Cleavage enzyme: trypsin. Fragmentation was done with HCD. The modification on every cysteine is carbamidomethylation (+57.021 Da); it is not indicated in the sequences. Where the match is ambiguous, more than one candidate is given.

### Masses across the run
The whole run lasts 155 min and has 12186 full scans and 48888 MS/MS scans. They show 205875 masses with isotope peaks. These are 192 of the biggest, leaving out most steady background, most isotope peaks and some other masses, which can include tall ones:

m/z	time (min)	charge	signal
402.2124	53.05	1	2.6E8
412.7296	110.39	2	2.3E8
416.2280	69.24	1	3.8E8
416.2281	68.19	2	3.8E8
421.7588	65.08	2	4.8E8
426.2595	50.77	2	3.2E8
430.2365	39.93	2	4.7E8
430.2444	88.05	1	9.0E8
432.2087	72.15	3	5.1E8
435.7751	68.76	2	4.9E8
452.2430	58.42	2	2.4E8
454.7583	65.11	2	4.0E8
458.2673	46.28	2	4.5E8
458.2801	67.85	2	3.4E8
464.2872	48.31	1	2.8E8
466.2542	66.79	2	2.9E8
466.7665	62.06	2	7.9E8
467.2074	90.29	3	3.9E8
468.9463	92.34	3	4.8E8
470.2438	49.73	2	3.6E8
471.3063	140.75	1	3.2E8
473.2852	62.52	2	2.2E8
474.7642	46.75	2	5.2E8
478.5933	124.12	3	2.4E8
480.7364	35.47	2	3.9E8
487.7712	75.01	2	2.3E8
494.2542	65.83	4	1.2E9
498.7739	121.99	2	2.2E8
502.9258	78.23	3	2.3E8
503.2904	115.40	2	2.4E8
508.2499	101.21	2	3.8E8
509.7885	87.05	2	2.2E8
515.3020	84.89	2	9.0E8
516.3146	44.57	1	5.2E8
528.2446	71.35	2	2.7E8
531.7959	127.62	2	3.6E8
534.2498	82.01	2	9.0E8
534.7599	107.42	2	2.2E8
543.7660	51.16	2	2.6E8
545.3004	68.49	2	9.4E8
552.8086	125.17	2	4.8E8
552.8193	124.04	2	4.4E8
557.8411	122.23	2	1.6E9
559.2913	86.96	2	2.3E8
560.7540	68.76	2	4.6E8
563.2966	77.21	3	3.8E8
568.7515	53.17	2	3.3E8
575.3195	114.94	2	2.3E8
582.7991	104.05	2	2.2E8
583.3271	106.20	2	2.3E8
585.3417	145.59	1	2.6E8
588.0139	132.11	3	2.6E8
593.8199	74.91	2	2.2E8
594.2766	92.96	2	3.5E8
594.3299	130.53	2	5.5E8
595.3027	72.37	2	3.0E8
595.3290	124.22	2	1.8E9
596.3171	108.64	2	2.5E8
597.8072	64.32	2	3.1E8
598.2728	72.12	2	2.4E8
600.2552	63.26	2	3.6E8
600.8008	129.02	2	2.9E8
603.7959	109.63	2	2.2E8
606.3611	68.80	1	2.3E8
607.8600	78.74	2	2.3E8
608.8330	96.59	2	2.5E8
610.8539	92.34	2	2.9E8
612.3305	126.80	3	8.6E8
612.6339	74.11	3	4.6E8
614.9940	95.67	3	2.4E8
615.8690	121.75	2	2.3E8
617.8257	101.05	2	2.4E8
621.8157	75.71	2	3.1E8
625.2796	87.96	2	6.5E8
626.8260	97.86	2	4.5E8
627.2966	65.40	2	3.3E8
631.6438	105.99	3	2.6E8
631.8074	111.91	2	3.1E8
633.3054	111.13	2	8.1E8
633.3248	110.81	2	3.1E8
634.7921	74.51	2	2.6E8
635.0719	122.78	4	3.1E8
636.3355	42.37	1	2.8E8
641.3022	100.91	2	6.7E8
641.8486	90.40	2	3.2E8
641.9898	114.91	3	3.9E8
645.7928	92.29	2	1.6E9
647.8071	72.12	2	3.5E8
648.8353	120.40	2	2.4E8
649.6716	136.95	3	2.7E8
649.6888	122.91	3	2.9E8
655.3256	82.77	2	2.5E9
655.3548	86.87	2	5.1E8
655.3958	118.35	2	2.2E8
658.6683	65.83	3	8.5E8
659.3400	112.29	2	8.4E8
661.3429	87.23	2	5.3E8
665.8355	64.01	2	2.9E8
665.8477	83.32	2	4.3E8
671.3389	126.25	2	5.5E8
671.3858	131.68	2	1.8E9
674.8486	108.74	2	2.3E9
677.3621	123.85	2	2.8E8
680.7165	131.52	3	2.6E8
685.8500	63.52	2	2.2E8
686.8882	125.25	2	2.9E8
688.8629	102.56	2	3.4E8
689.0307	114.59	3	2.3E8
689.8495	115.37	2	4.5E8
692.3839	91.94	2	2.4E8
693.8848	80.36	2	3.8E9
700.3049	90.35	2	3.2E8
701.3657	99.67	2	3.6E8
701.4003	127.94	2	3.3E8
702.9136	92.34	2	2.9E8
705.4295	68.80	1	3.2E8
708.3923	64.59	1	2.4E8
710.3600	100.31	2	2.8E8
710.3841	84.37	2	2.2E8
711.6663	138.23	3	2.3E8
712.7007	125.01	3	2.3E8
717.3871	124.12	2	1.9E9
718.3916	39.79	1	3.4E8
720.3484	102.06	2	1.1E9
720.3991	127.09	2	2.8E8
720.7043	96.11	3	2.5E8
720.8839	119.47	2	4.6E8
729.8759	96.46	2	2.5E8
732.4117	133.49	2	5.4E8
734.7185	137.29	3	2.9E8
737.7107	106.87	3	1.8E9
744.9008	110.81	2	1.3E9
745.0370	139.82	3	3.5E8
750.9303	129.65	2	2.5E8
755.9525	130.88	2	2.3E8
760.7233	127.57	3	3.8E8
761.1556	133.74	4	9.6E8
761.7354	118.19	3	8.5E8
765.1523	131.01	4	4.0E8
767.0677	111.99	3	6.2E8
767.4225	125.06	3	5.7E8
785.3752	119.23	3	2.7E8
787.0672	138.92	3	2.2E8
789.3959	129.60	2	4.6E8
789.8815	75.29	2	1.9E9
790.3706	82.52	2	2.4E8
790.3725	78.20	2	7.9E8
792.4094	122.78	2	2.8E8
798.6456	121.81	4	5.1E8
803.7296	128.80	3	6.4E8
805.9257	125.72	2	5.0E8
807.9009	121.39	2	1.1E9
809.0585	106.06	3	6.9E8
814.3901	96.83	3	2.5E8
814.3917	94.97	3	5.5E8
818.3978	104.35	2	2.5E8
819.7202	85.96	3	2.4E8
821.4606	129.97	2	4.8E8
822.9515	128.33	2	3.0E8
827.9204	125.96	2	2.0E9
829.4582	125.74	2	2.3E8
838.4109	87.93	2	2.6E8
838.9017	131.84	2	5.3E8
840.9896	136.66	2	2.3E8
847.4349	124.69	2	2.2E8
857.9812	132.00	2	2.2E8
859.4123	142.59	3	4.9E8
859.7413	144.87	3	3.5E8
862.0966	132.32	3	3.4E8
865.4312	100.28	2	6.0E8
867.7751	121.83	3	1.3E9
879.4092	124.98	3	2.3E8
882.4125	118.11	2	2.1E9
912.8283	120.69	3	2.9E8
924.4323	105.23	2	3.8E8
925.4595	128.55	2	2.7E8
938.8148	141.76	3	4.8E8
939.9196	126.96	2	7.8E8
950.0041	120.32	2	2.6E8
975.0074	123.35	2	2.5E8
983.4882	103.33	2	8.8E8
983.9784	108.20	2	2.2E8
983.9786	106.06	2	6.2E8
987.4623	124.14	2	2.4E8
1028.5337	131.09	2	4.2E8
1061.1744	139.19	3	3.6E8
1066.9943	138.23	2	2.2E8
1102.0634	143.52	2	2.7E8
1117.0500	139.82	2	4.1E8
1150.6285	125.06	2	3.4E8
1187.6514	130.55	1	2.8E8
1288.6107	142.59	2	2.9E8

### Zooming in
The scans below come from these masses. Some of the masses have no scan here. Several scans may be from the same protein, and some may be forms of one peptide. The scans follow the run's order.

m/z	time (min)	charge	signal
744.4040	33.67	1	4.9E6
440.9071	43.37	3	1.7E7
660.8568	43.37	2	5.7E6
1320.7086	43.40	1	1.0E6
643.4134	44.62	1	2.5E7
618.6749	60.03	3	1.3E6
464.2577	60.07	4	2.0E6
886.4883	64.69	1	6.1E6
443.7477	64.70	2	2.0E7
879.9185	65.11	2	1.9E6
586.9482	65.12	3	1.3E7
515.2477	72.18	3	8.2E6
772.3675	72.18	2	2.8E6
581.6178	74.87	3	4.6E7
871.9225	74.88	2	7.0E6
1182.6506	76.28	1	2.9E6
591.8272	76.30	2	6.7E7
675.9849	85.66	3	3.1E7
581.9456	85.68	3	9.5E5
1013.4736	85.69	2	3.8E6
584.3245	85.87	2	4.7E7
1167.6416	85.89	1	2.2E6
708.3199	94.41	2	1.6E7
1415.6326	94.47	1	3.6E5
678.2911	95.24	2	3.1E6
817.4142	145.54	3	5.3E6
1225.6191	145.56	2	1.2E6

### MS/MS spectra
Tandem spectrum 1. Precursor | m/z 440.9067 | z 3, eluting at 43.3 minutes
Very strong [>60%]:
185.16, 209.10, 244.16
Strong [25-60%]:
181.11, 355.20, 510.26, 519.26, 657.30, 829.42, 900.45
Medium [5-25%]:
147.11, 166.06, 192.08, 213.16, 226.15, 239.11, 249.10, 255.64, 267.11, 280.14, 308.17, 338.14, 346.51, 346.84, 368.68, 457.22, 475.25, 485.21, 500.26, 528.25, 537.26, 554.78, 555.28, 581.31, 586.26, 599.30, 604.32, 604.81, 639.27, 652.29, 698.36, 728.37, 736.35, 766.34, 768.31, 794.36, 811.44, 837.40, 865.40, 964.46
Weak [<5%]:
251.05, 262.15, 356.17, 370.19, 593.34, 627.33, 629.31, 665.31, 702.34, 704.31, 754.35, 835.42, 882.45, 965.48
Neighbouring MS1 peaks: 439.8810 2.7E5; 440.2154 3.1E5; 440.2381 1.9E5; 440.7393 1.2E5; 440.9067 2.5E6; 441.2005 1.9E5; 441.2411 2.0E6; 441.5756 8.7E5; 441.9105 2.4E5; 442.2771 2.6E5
Assignments: y1 147.11, y2 244.16, y4++ 255.64, y5 581.31, y6 728.37, y7 829.42, y8 900.45, y9++ 519.26, y9+++ 346.51, y10++ 554.78, y10+++ 370.19, y11++ 604.32, b2 213.16, b6 593.34, b8 811.44, y2-H2O 226.15, y3-H2O 355.20, y8-H2O 882.45, a2 185.16, internal AH-CO 181.11, internal AH 209.10, internal HE-CO 239.11, internal HE-H2O 249.10, internal HE 267.11, internal AHA 280.14, internal VAH 308.17, internal AHE 338.14, internal HATF 457.22, internal FAHE 485.21, y9+++ isotope 346.84, y10++ isotope 555.28
Candidate peptides:
1. IVAHATFAHEPK (99%)

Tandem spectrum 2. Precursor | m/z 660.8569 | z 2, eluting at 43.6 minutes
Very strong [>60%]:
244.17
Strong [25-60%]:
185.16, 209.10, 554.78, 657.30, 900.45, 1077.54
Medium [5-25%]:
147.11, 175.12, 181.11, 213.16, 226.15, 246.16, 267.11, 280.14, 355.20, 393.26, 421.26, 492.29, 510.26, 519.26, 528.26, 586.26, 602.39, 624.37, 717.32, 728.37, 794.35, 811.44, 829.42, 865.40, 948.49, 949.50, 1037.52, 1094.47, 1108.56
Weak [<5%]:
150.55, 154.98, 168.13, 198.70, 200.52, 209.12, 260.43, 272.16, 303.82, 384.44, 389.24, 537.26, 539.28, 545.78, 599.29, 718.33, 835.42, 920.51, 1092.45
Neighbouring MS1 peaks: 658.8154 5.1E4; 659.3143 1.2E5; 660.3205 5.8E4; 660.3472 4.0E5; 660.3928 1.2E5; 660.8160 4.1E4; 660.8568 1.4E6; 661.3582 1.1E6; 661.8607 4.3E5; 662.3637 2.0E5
Same neutral mass as scan 1, at another charge and at about the same time. The peaks in common include scan 1's b8, y1, y2, y6, y7, y8, y9++ and y10++.
Assignments: y1 147.11, y2 244.17, y4 510.26, y6 728.37, y7 829.42, y8 900.45, y9 1037.52, y9++ 519.26, y10 1108.56, y10++ 554.78, b2 213.16, b4 421.26, b5 492.29, b8 811.44, b9 948.49, b10 1077.54, b10++ 539.28, y2-H2O 226.15, y3-H2O 355.20, y10-H2O++ 545.78, a2 185.16, a4 393.26, a9 920.51, internal AH-CO 181.11, internal AH 209.10, internal HE 267.11, internal AHA 280.14, b9 isotope 949.50
Candidate peptides:
1. IVAHATFAHEPK (99%)

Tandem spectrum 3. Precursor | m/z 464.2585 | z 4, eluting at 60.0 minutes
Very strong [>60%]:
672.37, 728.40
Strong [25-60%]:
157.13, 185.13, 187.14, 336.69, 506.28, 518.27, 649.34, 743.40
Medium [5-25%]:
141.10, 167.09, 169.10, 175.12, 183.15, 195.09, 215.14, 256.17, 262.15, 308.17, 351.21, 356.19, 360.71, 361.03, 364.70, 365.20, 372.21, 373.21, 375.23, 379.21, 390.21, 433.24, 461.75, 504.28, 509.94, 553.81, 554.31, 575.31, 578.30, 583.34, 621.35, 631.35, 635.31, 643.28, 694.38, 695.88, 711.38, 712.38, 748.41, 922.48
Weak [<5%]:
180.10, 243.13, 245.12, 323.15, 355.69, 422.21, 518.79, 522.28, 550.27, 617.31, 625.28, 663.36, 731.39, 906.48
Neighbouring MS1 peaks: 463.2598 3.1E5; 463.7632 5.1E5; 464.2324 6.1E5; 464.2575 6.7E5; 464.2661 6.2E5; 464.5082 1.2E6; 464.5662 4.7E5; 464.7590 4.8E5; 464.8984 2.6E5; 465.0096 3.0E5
Assignments: y1 175.12, y4 390.21, y6 518.27, y7 631.35, y8 728.40, y8++ 364.70, y9++ 433.24, y10 922.48, y10++ 461.75, y12++ 553.81, y16++ 695.88, y17+++ 509.94, b6 578.30, b7 649.34, b8 748.41, y8-NH3 711.38, y8-NH3++ 356.19, b8-NH3 731.39, a7 621.35, internal IHG 308.17, internal HGGA 323.15, internal AIGH 379.21, internal NIHG 422.21, y12++ isotope 554.31
Candidate peptides:
1. VNIHGGAVAIGHPIGASGAR (99%)

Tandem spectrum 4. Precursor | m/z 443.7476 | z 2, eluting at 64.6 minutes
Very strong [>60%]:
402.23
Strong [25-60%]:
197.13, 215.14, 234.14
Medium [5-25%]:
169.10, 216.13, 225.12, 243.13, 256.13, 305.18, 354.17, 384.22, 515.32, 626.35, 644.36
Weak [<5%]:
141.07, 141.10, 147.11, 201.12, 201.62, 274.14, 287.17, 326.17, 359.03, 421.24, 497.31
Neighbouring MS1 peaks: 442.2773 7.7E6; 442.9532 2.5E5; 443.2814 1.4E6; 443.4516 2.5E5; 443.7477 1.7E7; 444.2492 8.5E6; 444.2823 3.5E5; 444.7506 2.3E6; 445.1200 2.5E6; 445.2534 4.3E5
Assignments: y1 147.11, y2 234.14, y3 305.18, y4 402.23, y4++ 201.62, y5 515.32, y6 644.36, b2 243.13, y2-H2O 216.13, y3-H2O 287.17, y4-H2O 384.22, y5-H2O 497.31, y6-H2O 626.35, b2-H2O 225.12, b3-H2O 354.17, a2 215.14, internal PA-CO 141.10, internal PA 169.10, internal PAS 256.13
Candidate peptides:
1. ELEIPASK (99%)

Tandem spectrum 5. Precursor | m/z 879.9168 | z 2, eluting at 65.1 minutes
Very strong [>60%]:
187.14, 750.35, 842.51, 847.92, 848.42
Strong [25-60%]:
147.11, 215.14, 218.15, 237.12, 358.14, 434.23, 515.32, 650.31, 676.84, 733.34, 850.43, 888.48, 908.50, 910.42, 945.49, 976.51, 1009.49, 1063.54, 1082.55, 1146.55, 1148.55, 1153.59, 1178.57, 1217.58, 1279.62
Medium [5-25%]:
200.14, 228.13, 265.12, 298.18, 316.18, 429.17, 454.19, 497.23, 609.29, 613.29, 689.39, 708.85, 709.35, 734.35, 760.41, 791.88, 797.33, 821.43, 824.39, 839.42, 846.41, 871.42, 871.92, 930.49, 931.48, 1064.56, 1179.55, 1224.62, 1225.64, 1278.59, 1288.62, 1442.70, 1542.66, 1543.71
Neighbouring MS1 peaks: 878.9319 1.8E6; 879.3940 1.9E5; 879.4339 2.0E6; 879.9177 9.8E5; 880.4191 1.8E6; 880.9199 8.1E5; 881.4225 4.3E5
Assignments: y1 147.11, y2 218.15, y4 434.23, y6 650.31, y7 797.33, y8 910.42, y9 1009.49, y10 1146.55, y11 1217.58, y11++ 609.29, y12 1288.62, y14++ 708.85, b2 228.13, b7 613.29, b8 750.35, y10-CH4SO 1082.55, y11-CH4SO 1153.59, y12-CH4SO 1224.62, y14-CH4SO++ 676.84, b5-NH3 454.19, b8-NH3 733.34, b10-NH3 945.49, b12-H2O 1178.57, b12-NH3 1179.55, a2 200.14, prec-CH4SO++ 847.92, prec-NH3++ 871.42, internal NDGA 358.14, y14++ isotope 709.35, prec-CH4SO++ isotope 848.42, prec-NH3++ isotope 871.92, y12-CH4SO isotope 1225.64
Candidate peptides:
1. INDGAAAHVLM[Oxidation]SESEAK (99%)

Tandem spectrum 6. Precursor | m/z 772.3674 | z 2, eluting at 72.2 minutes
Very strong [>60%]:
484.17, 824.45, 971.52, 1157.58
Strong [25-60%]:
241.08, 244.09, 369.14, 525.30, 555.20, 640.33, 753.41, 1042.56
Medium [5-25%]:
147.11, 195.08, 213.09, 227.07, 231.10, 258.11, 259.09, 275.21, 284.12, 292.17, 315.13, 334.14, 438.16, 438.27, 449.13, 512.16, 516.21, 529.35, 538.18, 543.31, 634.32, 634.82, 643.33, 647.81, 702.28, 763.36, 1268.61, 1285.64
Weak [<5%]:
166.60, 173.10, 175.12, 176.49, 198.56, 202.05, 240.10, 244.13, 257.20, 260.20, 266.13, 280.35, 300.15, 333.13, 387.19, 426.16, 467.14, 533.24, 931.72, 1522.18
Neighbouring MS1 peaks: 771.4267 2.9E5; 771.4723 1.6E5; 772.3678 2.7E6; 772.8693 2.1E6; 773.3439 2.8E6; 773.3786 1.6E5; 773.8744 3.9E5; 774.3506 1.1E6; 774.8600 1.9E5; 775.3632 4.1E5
Assignments: y1 147.11, y2 275.21, y3 438.27, y4 525.30, y5 640.33, y6 753.41, y7 824.45, y8 971.52, y9 1042.56, y10 1157.58, y11 1285.64, y11++ 643.33, b2 259.09, y2-H2O 257.20, y11-NH3 1268.61, y11-H2O++ 634.32, y11-NH3++ 634.82, b2-H2O 241.08, b3-H2O 369.14, b4-H2O 484.17, b5-H2O 555.20, b6-H2O 702.28, a2 231.10, prec-H2O++ 763.36, internal EQ-H2O 240.10, internal QD 244.09, internal EQ 258.11, internal YK 292.17, internal AID 300.15, internal QDA 315.13, internal DAF 334.14
Candidate peptides:
1. EEQDAFAIDSYKK (99%)

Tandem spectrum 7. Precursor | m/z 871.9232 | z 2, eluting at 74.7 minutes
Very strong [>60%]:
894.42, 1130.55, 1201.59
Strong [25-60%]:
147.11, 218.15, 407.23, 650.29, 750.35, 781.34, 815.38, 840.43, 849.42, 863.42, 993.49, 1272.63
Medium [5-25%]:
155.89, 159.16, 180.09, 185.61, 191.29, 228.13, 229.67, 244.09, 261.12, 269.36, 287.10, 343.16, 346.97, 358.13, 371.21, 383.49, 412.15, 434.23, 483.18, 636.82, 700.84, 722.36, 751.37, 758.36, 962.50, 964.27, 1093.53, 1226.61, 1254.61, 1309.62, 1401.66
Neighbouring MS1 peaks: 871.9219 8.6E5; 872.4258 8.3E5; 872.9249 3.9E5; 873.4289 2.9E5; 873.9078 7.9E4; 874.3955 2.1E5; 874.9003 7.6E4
Compared with scan 5, this peptide measures about 15.99 Da lighter. Recurring here: scan 5's b2, b8, y1, y2, y4 and y6. Shifted by that mass: scan 5's y7 to 781.34, y8 to 894.42, y9 to 993.49, y10 to 1130.55, y11 to 1201.59.
Assignments: y1 147.11, y2 218.15, y4 434.23, y6 650.29, y7 781.34, y8 894.42, y9 993.49, y10 1130.55, y11 1201.59, y12 1272.63, y12++ 636.82, y14++ 700.84, y15++ 758.36, y16++ 815.38, b2 228.13, b3 343.16, b8 750.35, b9 849.42, b10 962.50, b11 1093.53, b13 1309.62, y12-H2O 1254.61, prec-NH3++ 863.42, internal DGA 244.09, internal NDG 287.10, internal NDGA 358.13
Candidate peptides:
1. INDGAAAHVLMSESEAK (99%)

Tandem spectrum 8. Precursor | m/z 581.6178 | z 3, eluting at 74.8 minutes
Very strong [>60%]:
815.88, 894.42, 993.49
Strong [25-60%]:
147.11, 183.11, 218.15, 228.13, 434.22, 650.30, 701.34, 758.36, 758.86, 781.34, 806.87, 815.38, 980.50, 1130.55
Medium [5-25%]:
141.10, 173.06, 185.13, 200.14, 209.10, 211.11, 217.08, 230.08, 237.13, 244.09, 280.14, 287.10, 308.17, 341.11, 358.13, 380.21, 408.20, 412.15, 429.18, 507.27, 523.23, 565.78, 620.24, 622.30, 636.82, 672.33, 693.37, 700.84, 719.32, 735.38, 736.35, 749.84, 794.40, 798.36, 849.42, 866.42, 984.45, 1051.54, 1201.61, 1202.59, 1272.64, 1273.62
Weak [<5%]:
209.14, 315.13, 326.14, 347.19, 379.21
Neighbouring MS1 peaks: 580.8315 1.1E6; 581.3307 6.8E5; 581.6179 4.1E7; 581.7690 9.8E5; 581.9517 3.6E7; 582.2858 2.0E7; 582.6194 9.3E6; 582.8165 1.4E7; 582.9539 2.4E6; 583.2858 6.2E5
Same neutral mass as scan 7, in a different charge state and at about the same time. The peaks in common include that scan's y7, y8, y9, y10, y12++, y14++, y15++ and y16++.
Assignments: y1 147.11, y2 218.15, y3 347.19, y4 434.22, y6 650.30, y7 781.34, y8 894.42, y9 993.49, y10 1130.55, y10++ 565.78, y12++ 636.82, y13++ 672.33, y14++ 700.84, y15++ 758.36, y16++ 815.38, b2 228.13, b9 849.42, y4-NH3++ 209.10, y15-NH3++ 749.84, y16-NH3++ 806.87, b2-NH3 211.11, b3-NH3 326.14, a2 200.14, internal DG 173.06, internal HV-CO 209.14, internal SE 217.08, internal ND 230.08, internal HV 237.13, internal DGA 244.09, internal AAH 280.14, internal NDG 287.10, internal AHV 308.17, internal DGAA 315.13, internal NDGA 358.13, internal AAHV 379.21, y14++ isotope 701.34, y15++ isotope 758.86
Candidate peptides:
1. INDGAAAHVLMSESEAK (99%)

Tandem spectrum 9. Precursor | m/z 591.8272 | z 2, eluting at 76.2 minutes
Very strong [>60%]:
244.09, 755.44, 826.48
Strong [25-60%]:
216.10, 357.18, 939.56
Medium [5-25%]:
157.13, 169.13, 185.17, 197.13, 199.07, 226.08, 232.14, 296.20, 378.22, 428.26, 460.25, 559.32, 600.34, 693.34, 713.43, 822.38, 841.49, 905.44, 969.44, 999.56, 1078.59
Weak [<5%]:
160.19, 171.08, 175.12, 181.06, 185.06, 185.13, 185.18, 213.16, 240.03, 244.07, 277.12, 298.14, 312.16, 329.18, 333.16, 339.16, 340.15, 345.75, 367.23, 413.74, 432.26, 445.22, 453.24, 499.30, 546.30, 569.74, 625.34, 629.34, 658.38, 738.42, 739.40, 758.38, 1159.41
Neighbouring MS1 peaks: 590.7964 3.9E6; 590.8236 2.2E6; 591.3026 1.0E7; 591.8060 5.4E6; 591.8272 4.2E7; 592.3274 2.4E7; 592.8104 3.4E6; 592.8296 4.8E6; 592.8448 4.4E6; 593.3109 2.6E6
Assignments: y1 175.12, y2 232.14, y4 460.25, y5 559.32, y6 658.38, y7 755.44, y7++ 378.22, y8 826.48, y8++ 413.74, y9 939.56, b2 244.09, b3 357.18, b2-H2O 226.08, b3-H2O 339.16, b3-NH3 340.15, a2 216.10, a3 329.18, internal PV-CO 169.13, internal PV 197.13, internal PVV 296.20, internal APVV 367.23
Candidate peptides:
1. NEIAPVVVEGR (99%)
Probable co-eluting peptide: ALGTQITAPVGR, charge 2, m/z 592.34; its peaks: b2 185.13, y5 499.30, y6 600.34, y7 713.43, y8 841.49, y10 999.56

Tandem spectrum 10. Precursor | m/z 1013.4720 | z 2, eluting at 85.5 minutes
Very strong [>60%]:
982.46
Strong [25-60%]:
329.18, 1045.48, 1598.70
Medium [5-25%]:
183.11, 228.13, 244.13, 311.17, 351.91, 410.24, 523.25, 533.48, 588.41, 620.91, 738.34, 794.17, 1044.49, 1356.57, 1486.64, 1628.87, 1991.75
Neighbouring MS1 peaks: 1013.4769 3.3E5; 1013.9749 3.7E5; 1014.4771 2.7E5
Assignments: y4 523.25, y6 738.34, y8 982.46, y13 1598.70, b3 228.13, b4 329.18, b10 1044.49, y2-H2O 244.13, b4-H2O 311.17, b5-H2O 410.24
Candidate peptides:
1. GAVTVDKDEEPFNTNFDK (90%)

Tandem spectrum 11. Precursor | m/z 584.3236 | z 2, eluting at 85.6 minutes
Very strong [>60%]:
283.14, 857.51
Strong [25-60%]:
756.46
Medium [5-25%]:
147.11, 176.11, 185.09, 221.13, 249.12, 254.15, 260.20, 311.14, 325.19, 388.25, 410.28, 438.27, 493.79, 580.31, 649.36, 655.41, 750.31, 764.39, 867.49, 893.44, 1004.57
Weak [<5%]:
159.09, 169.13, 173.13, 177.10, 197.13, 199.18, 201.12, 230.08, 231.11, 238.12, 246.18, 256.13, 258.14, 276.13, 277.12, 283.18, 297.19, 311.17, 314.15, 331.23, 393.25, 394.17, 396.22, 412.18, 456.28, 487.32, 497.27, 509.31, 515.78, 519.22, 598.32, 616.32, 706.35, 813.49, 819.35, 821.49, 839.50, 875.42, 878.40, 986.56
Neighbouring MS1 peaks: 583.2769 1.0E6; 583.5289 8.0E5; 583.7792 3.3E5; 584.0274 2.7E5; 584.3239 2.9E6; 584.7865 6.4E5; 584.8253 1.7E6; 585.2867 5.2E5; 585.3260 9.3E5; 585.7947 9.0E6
Assignments: y1 147.11, y2 260.20, y3 331.23, y4 388.25, y5 487.32, y7 655.41, y8 756.46, y9 857.51, y10 1004.57, b2 311.14, b3 412.18, y9-H2O 839.50, y10-H2O 986.56, y10-H2O++ 493.79, b3-H2O 394.17, a2 283.14, internal PV-CO 169.13, internal PV 197.13, internal FT-CO 221.13, internal FT-H2O 231.11, internal FT 249.12, internal PVG 254.15, internal APVG 325.19, internal PVGAI 438.27
Candidate peptides:
1. YFTTAPVGAIK (99%)

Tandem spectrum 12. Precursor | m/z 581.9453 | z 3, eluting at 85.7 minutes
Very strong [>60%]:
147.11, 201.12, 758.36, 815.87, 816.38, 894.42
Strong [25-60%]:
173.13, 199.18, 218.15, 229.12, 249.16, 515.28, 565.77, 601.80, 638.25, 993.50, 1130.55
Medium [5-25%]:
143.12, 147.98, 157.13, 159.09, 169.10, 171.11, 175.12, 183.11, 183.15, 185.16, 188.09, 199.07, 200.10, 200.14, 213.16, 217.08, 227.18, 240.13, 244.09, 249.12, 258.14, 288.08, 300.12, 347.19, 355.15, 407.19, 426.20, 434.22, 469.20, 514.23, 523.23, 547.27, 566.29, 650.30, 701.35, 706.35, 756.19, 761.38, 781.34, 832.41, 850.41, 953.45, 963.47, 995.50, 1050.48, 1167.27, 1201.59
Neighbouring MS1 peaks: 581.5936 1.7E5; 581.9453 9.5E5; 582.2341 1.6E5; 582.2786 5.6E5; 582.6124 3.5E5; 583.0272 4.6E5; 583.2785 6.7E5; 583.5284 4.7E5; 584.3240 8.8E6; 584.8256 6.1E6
Relative to scan 7, the neutral mass is about 0.98 Da heavier. The peaks in common include that scan's y4, y6, y7, y8, y9, y10, y11 and y15++. Moved by the same mass, divided by the ion's charge: that scan's b2 to 229.12, b9 to 850.41, y16++ to 815.87.
Assignments: y1 147.11, y2 218.15, y3 347.19, y4 434.22, y6 650.30, y7 781.34, y8 894.42, y9 993.50, y10 1130.55, y10++ 565.77, y11 1201.59, y15++ 758.36, y16++ 815.87, b2 229.12, b9 850.41, y2-H2O 200.14, b9-H2O 832.41, a2 201.12, internal VL-CO 185.16, internal SE-H2O 199.07, internal GAA 200.10, internal VL 213.16, internal SE 217.08, internal DGA 244.09, internal N[Deamidated]DG 288.08, y16++ isotope 816.38
Candidate peptides:
1. IN[Deamidated]DGAAAHVLMSESEAK (99%)

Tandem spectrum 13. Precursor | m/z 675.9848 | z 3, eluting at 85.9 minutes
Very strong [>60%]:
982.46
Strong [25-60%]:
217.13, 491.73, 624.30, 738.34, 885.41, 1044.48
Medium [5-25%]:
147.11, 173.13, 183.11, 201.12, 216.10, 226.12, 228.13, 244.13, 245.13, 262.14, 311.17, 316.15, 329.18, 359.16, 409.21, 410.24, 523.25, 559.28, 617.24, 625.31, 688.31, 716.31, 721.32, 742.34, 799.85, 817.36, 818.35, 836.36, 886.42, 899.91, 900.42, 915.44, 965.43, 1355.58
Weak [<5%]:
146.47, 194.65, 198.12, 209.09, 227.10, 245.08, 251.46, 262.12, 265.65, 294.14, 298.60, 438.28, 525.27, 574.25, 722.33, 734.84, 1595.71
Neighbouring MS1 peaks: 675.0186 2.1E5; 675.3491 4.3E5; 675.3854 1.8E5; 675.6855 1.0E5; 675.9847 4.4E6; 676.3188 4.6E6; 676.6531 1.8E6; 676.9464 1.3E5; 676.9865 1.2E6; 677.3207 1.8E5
The same neutral mass as scan 10, at another charge and at about the same time. Recurring here: scan 10's b3, b4, b10, y4, y6 and y8.
Assignments: y1 147.11, y2 262.14, y3 409.21, y4 523.25, y5 624.30, y6 738.34, y7 885.41, y8 982.46, y8++ 491.73, y11 1355.58, y12++ 742.34, y13++ 799.85, y15++ 899.91, b3 228.13, b4 329.18, b9 915.44, b10 1044.48, y2-H2O 244.13, y6-NH3 721.32, y8-NH3 965.43, b4-H2O 311.17, b5-H2O 410.24, b6-H2O 525.27, internal VT-CO 173.13, internal VT-H2O 183.11, internal VT 201.12, internal EP-H2O 209.09, internal NT 216.10, internal PF-CO 217.13, internal EP 227.10, internal DE 245.08, internal PF 245.13, internal FN 262.12, internal TVD 316.15
Candidate peptides:
1. GAVTVDKDEEPFNTNFDK (99%)

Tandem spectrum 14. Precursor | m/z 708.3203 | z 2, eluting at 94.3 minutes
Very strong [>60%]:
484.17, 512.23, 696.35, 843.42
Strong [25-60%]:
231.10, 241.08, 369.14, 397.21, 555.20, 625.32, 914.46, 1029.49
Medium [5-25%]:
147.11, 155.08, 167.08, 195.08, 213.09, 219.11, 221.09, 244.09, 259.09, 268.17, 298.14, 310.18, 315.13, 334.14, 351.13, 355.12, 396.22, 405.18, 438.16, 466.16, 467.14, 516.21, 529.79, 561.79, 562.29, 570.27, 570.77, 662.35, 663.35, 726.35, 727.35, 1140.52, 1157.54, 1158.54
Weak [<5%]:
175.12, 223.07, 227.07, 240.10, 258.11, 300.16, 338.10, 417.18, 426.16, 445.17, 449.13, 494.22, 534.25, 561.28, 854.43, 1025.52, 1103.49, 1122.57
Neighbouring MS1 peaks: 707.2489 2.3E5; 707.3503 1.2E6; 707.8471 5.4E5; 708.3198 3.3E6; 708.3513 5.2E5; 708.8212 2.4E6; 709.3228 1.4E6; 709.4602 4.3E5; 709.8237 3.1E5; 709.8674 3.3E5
Against scan 6, the neutral mass is about 128.09 Da lighter. Shared peaks include scan 6's b2 and y1. Moved by the same mass: scan 6's y3 to 310.18 (y2 here), y4 to 397.21 (y3 here), y5 to 512.23 (y4 here), y6 to 625.32 (y5 here), y7 to 696.35 (y6 here).
Assignments: y1 147.11, y2 310.18, y3 397.21, y4 512.23, y5 625.32, y6 696.35, y7 843.42, y8 914.46, y9 1029.49, y10 1157.54, b2 259.09, y4-H2O 494.22, y10-NH3 1140.52, y10-H2O++ 570.27, b2-H2O 241.08, b3-H2O 369.14, b4-H2O 484.17, b5-H2O 555.20, a2 231.10, internal AF 219.11, internal EQ-H2O 240.10, internal QD 244.09, internal EQ 258.11, internal AID 300.16, internal QDA 315.13, internal DAF 334.14, internal DAFA 405.18
Candidate peptides:
1. EEQDAFAIDSYK (99%)

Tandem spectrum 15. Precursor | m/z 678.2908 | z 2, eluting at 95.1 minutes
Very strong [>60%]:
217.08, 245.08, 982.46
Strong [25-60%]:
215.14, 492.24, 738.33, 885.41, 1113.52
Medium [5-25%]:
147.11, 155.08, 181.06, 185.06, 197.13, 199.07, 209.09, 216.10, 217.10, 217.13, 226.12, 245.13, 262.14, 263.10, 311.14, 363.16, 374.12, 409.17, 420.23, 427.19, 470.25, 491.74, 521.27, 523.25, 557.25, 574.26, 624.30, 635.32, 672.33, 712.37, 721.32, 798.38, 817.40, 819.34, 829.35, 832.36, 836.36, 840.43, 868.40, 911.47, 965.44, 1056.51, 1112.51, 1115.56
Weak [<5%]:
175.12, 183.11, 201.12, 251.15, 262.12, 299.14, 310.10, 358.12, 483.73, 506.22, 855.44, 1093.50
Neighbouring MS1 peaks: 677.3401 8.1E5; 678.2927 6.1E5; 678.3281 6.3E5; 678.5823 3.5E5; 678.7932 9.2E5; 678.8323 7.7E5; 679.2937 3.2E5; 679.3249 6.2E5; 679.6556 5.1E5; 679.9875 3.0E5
Against scan 10, this peptide measures about 670.36 Da lighter. Shared peaks include that scan's y4 and y8. Shifted by that mass: that scan's b10 to 374.12 (b3 here).
Assignments: y1 147.11, y2 262.14, y4 523.25, y5 624.30, y7 885.41, y8 982.46, y8++ 491.74, b2 245.08, b3 374.12, y4-NH3 506.22, y6-NH3 721.32, y8-NH3 965.44, y9-H2O 1093.50, a2 217.08, internal NT 216.10, internal PF-CO 217.13, internal PF 245.13, internal FN 262.12, internal FD 263.10, internal FNT 363.16, internal PFNTN 574.26
Candidate peptides:
1. DEEPFNTNFDK (99%)

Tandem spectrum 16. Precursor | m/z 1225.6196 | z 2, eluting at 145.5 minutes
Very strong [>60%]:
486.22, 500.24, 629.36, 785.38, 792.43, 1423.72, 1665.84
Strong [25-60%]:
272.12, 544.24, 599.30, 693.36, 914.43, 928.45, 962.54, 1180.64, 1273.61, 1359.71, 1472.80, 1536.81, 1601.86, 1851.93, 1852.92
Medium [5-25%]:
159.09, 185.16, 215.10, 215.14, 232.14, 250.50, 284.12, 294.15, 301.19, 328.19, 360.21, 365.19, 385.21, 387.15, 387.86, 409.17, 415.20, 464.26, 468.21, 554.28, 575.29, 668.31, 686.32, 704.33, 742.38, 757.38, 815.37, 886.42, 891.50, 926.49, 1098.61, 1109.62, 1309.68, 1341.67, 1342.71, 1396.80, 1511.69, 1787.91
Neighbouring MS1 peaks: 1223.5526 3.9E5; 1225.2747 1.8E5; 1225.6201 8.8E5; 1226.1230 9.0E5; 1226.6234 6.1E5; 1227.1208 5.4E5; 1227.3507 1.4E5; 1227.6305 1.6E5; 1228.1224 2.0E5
Assignments: y2 294.15, y3 365.19, y4 464.26, y6 693.36, y7 792.43, y8 891.50, y9 962.54, y10 1109.62, y11 1180.64, y12 1309.68, y13 1423.72, y14 1536.81, y15 1665.84, y16 1851.93, b3 272.12, b5 486.22, b6 599.30, b7 785.38, b8 914.43, y3-CH4SO 301.19, y5-NH3 575.29, y6-CH4SO 629.36, y15-CH4SO 1601.86, b5-H2O 468.21, internal DV 215.10, internal VDL 328.19, internal GDVD 387.15, internal DLW 415.20, internal DLWE 544.24, imm. W 159.09, y16 isotope 1852.92
Candidate peptides:
1. VGDVDLWEINEAFAVVTQVAM[Oxidation]K (99%)

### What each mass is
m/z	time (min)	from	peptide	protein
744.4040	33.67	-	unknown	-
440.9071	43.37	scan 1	IVAHATFAHEPK	Probable acetyl-CoA acetyltransferase (Q6MLB9)
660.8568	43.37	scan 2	IVAHATFAHEPK	Probable acetyl-CoA acetyltransferase (Q6MLB9)
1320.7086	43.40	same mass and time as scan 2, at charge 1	IVAHATFAHEPK	Probable acetyl-CoA acetyltransferase (Q6MLB9)
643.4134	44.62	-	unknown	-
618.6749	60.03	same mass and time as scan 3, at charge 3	VNIHGGAVAIGHPIGASGAR	Probable acetyl-CoA acetyltransferase (Q6MLB9)
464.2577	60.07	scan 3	VNIHGGAVAIGHPIGASGAR	Probable acetyl-CoA acetyltransferase (Q6MLB9)
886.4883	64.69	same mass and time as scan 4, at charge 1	ELEIPASK	Probable acetyl-CoA acetyltransferase (Q6MLB9)
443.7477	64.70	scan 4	ELEIPASK	Probable acetyl-CoA acetyltransferase (Q6MLB9)
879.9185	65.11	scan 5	INDGAAAHVLM[Oxidation]SESEAK	Probable acetyl-CoA acetyltransferase (Q6MLB9)
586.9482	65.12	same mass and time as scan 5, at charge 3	INDGAAAHVLM[Oxidation]SESEAK	Probable acetyl-CoA acetyltransferase (Q6MLB9)
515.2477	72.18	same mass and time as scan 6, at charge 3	EEQDAFAIDSYKK	Probable acetyl-CoA acetyltransferase (Q6MLB9)
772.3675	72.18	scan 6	EEQDAFAIDSYKK	Probable acetyl-CoA acetyltransferase (Q6MLB9)
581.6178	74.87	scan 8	INDGAAAHVLMSESEAK	Probable acetyl-CoA acetyltransferase (Q6MLB9)
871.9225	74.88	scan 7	INDGAAAHVLMSESEAK	Probable acetyl-CoA acetyltransferase (Q6MLB9)
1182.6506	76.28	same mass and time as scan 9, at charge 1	NEIAPVVVEGR	Probable acetyl-CoA acetyltransferase (Q6MLB9)
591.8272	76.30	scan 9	NEIAPVVVEGR	Probable acetyl-CoA acetyltransferase (Q6MLB9)
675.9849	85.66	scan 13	GAVTVDKDEEPFNTNFDK	Probable acetyl-CoA acetyltransferase (Q6MLB9)
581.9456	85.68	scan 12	IN[Deamidated]DGAAAHVLMSESEAK	Probable acetyl-CoA acetyltransferase (Q6MLB9)
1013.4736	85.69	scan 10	GAVTVDKDEEPFNTNFDK	Probable acetyl-CoA acetyltransferase (Q6MLB9)
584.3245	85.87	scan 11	YFTTAPVGAIK	Probable acetyl-CoA acetyltransferase (Q6MLB9)
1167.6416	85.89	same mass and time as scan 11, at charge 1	YFTTAPVGAIK	Probable acetyl-CoA acetyltransferase (Q6MLB9)
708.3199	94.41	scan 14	EEQDAFAIDSYK	Probable acetyl-CoA acetyltransferase (Q6MLB9)
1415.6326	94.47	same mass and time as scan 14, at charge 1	EEQDAFAIDSYK	Probable acetyl-CoA acetyltransferase (Q6MLB9)
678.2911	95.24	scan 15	DEEPFNTNFDK	Probable acetyl-CoA acetyltransferase (Q6MLB9)
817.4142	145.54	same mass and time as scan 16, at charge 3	VGDVDLWEINEAFAVVTQVAM[Oxidation]K	Probable acetyl-CoA acetyltransferase (Q6MLB9)
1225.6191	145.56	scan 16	VGDVDLWEINEAFAVVTQVAM[Oxidation]K	Probable acetyl-CoA acetyltransferase (Q6MLB9)

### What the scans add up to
- Scans 1, 2, 3, 4, 5, 6, 7, 8, 9, 10, 11, 12, 13, 14, 15 and 16: 11 peptides of Probable acetyl-CoA acetyltransferase (Bd2095, Q6MLB9). These scans cover residues 173-185, 197-207, 209-226, 248-264, 274-296 and 306-355 of its 391 residues.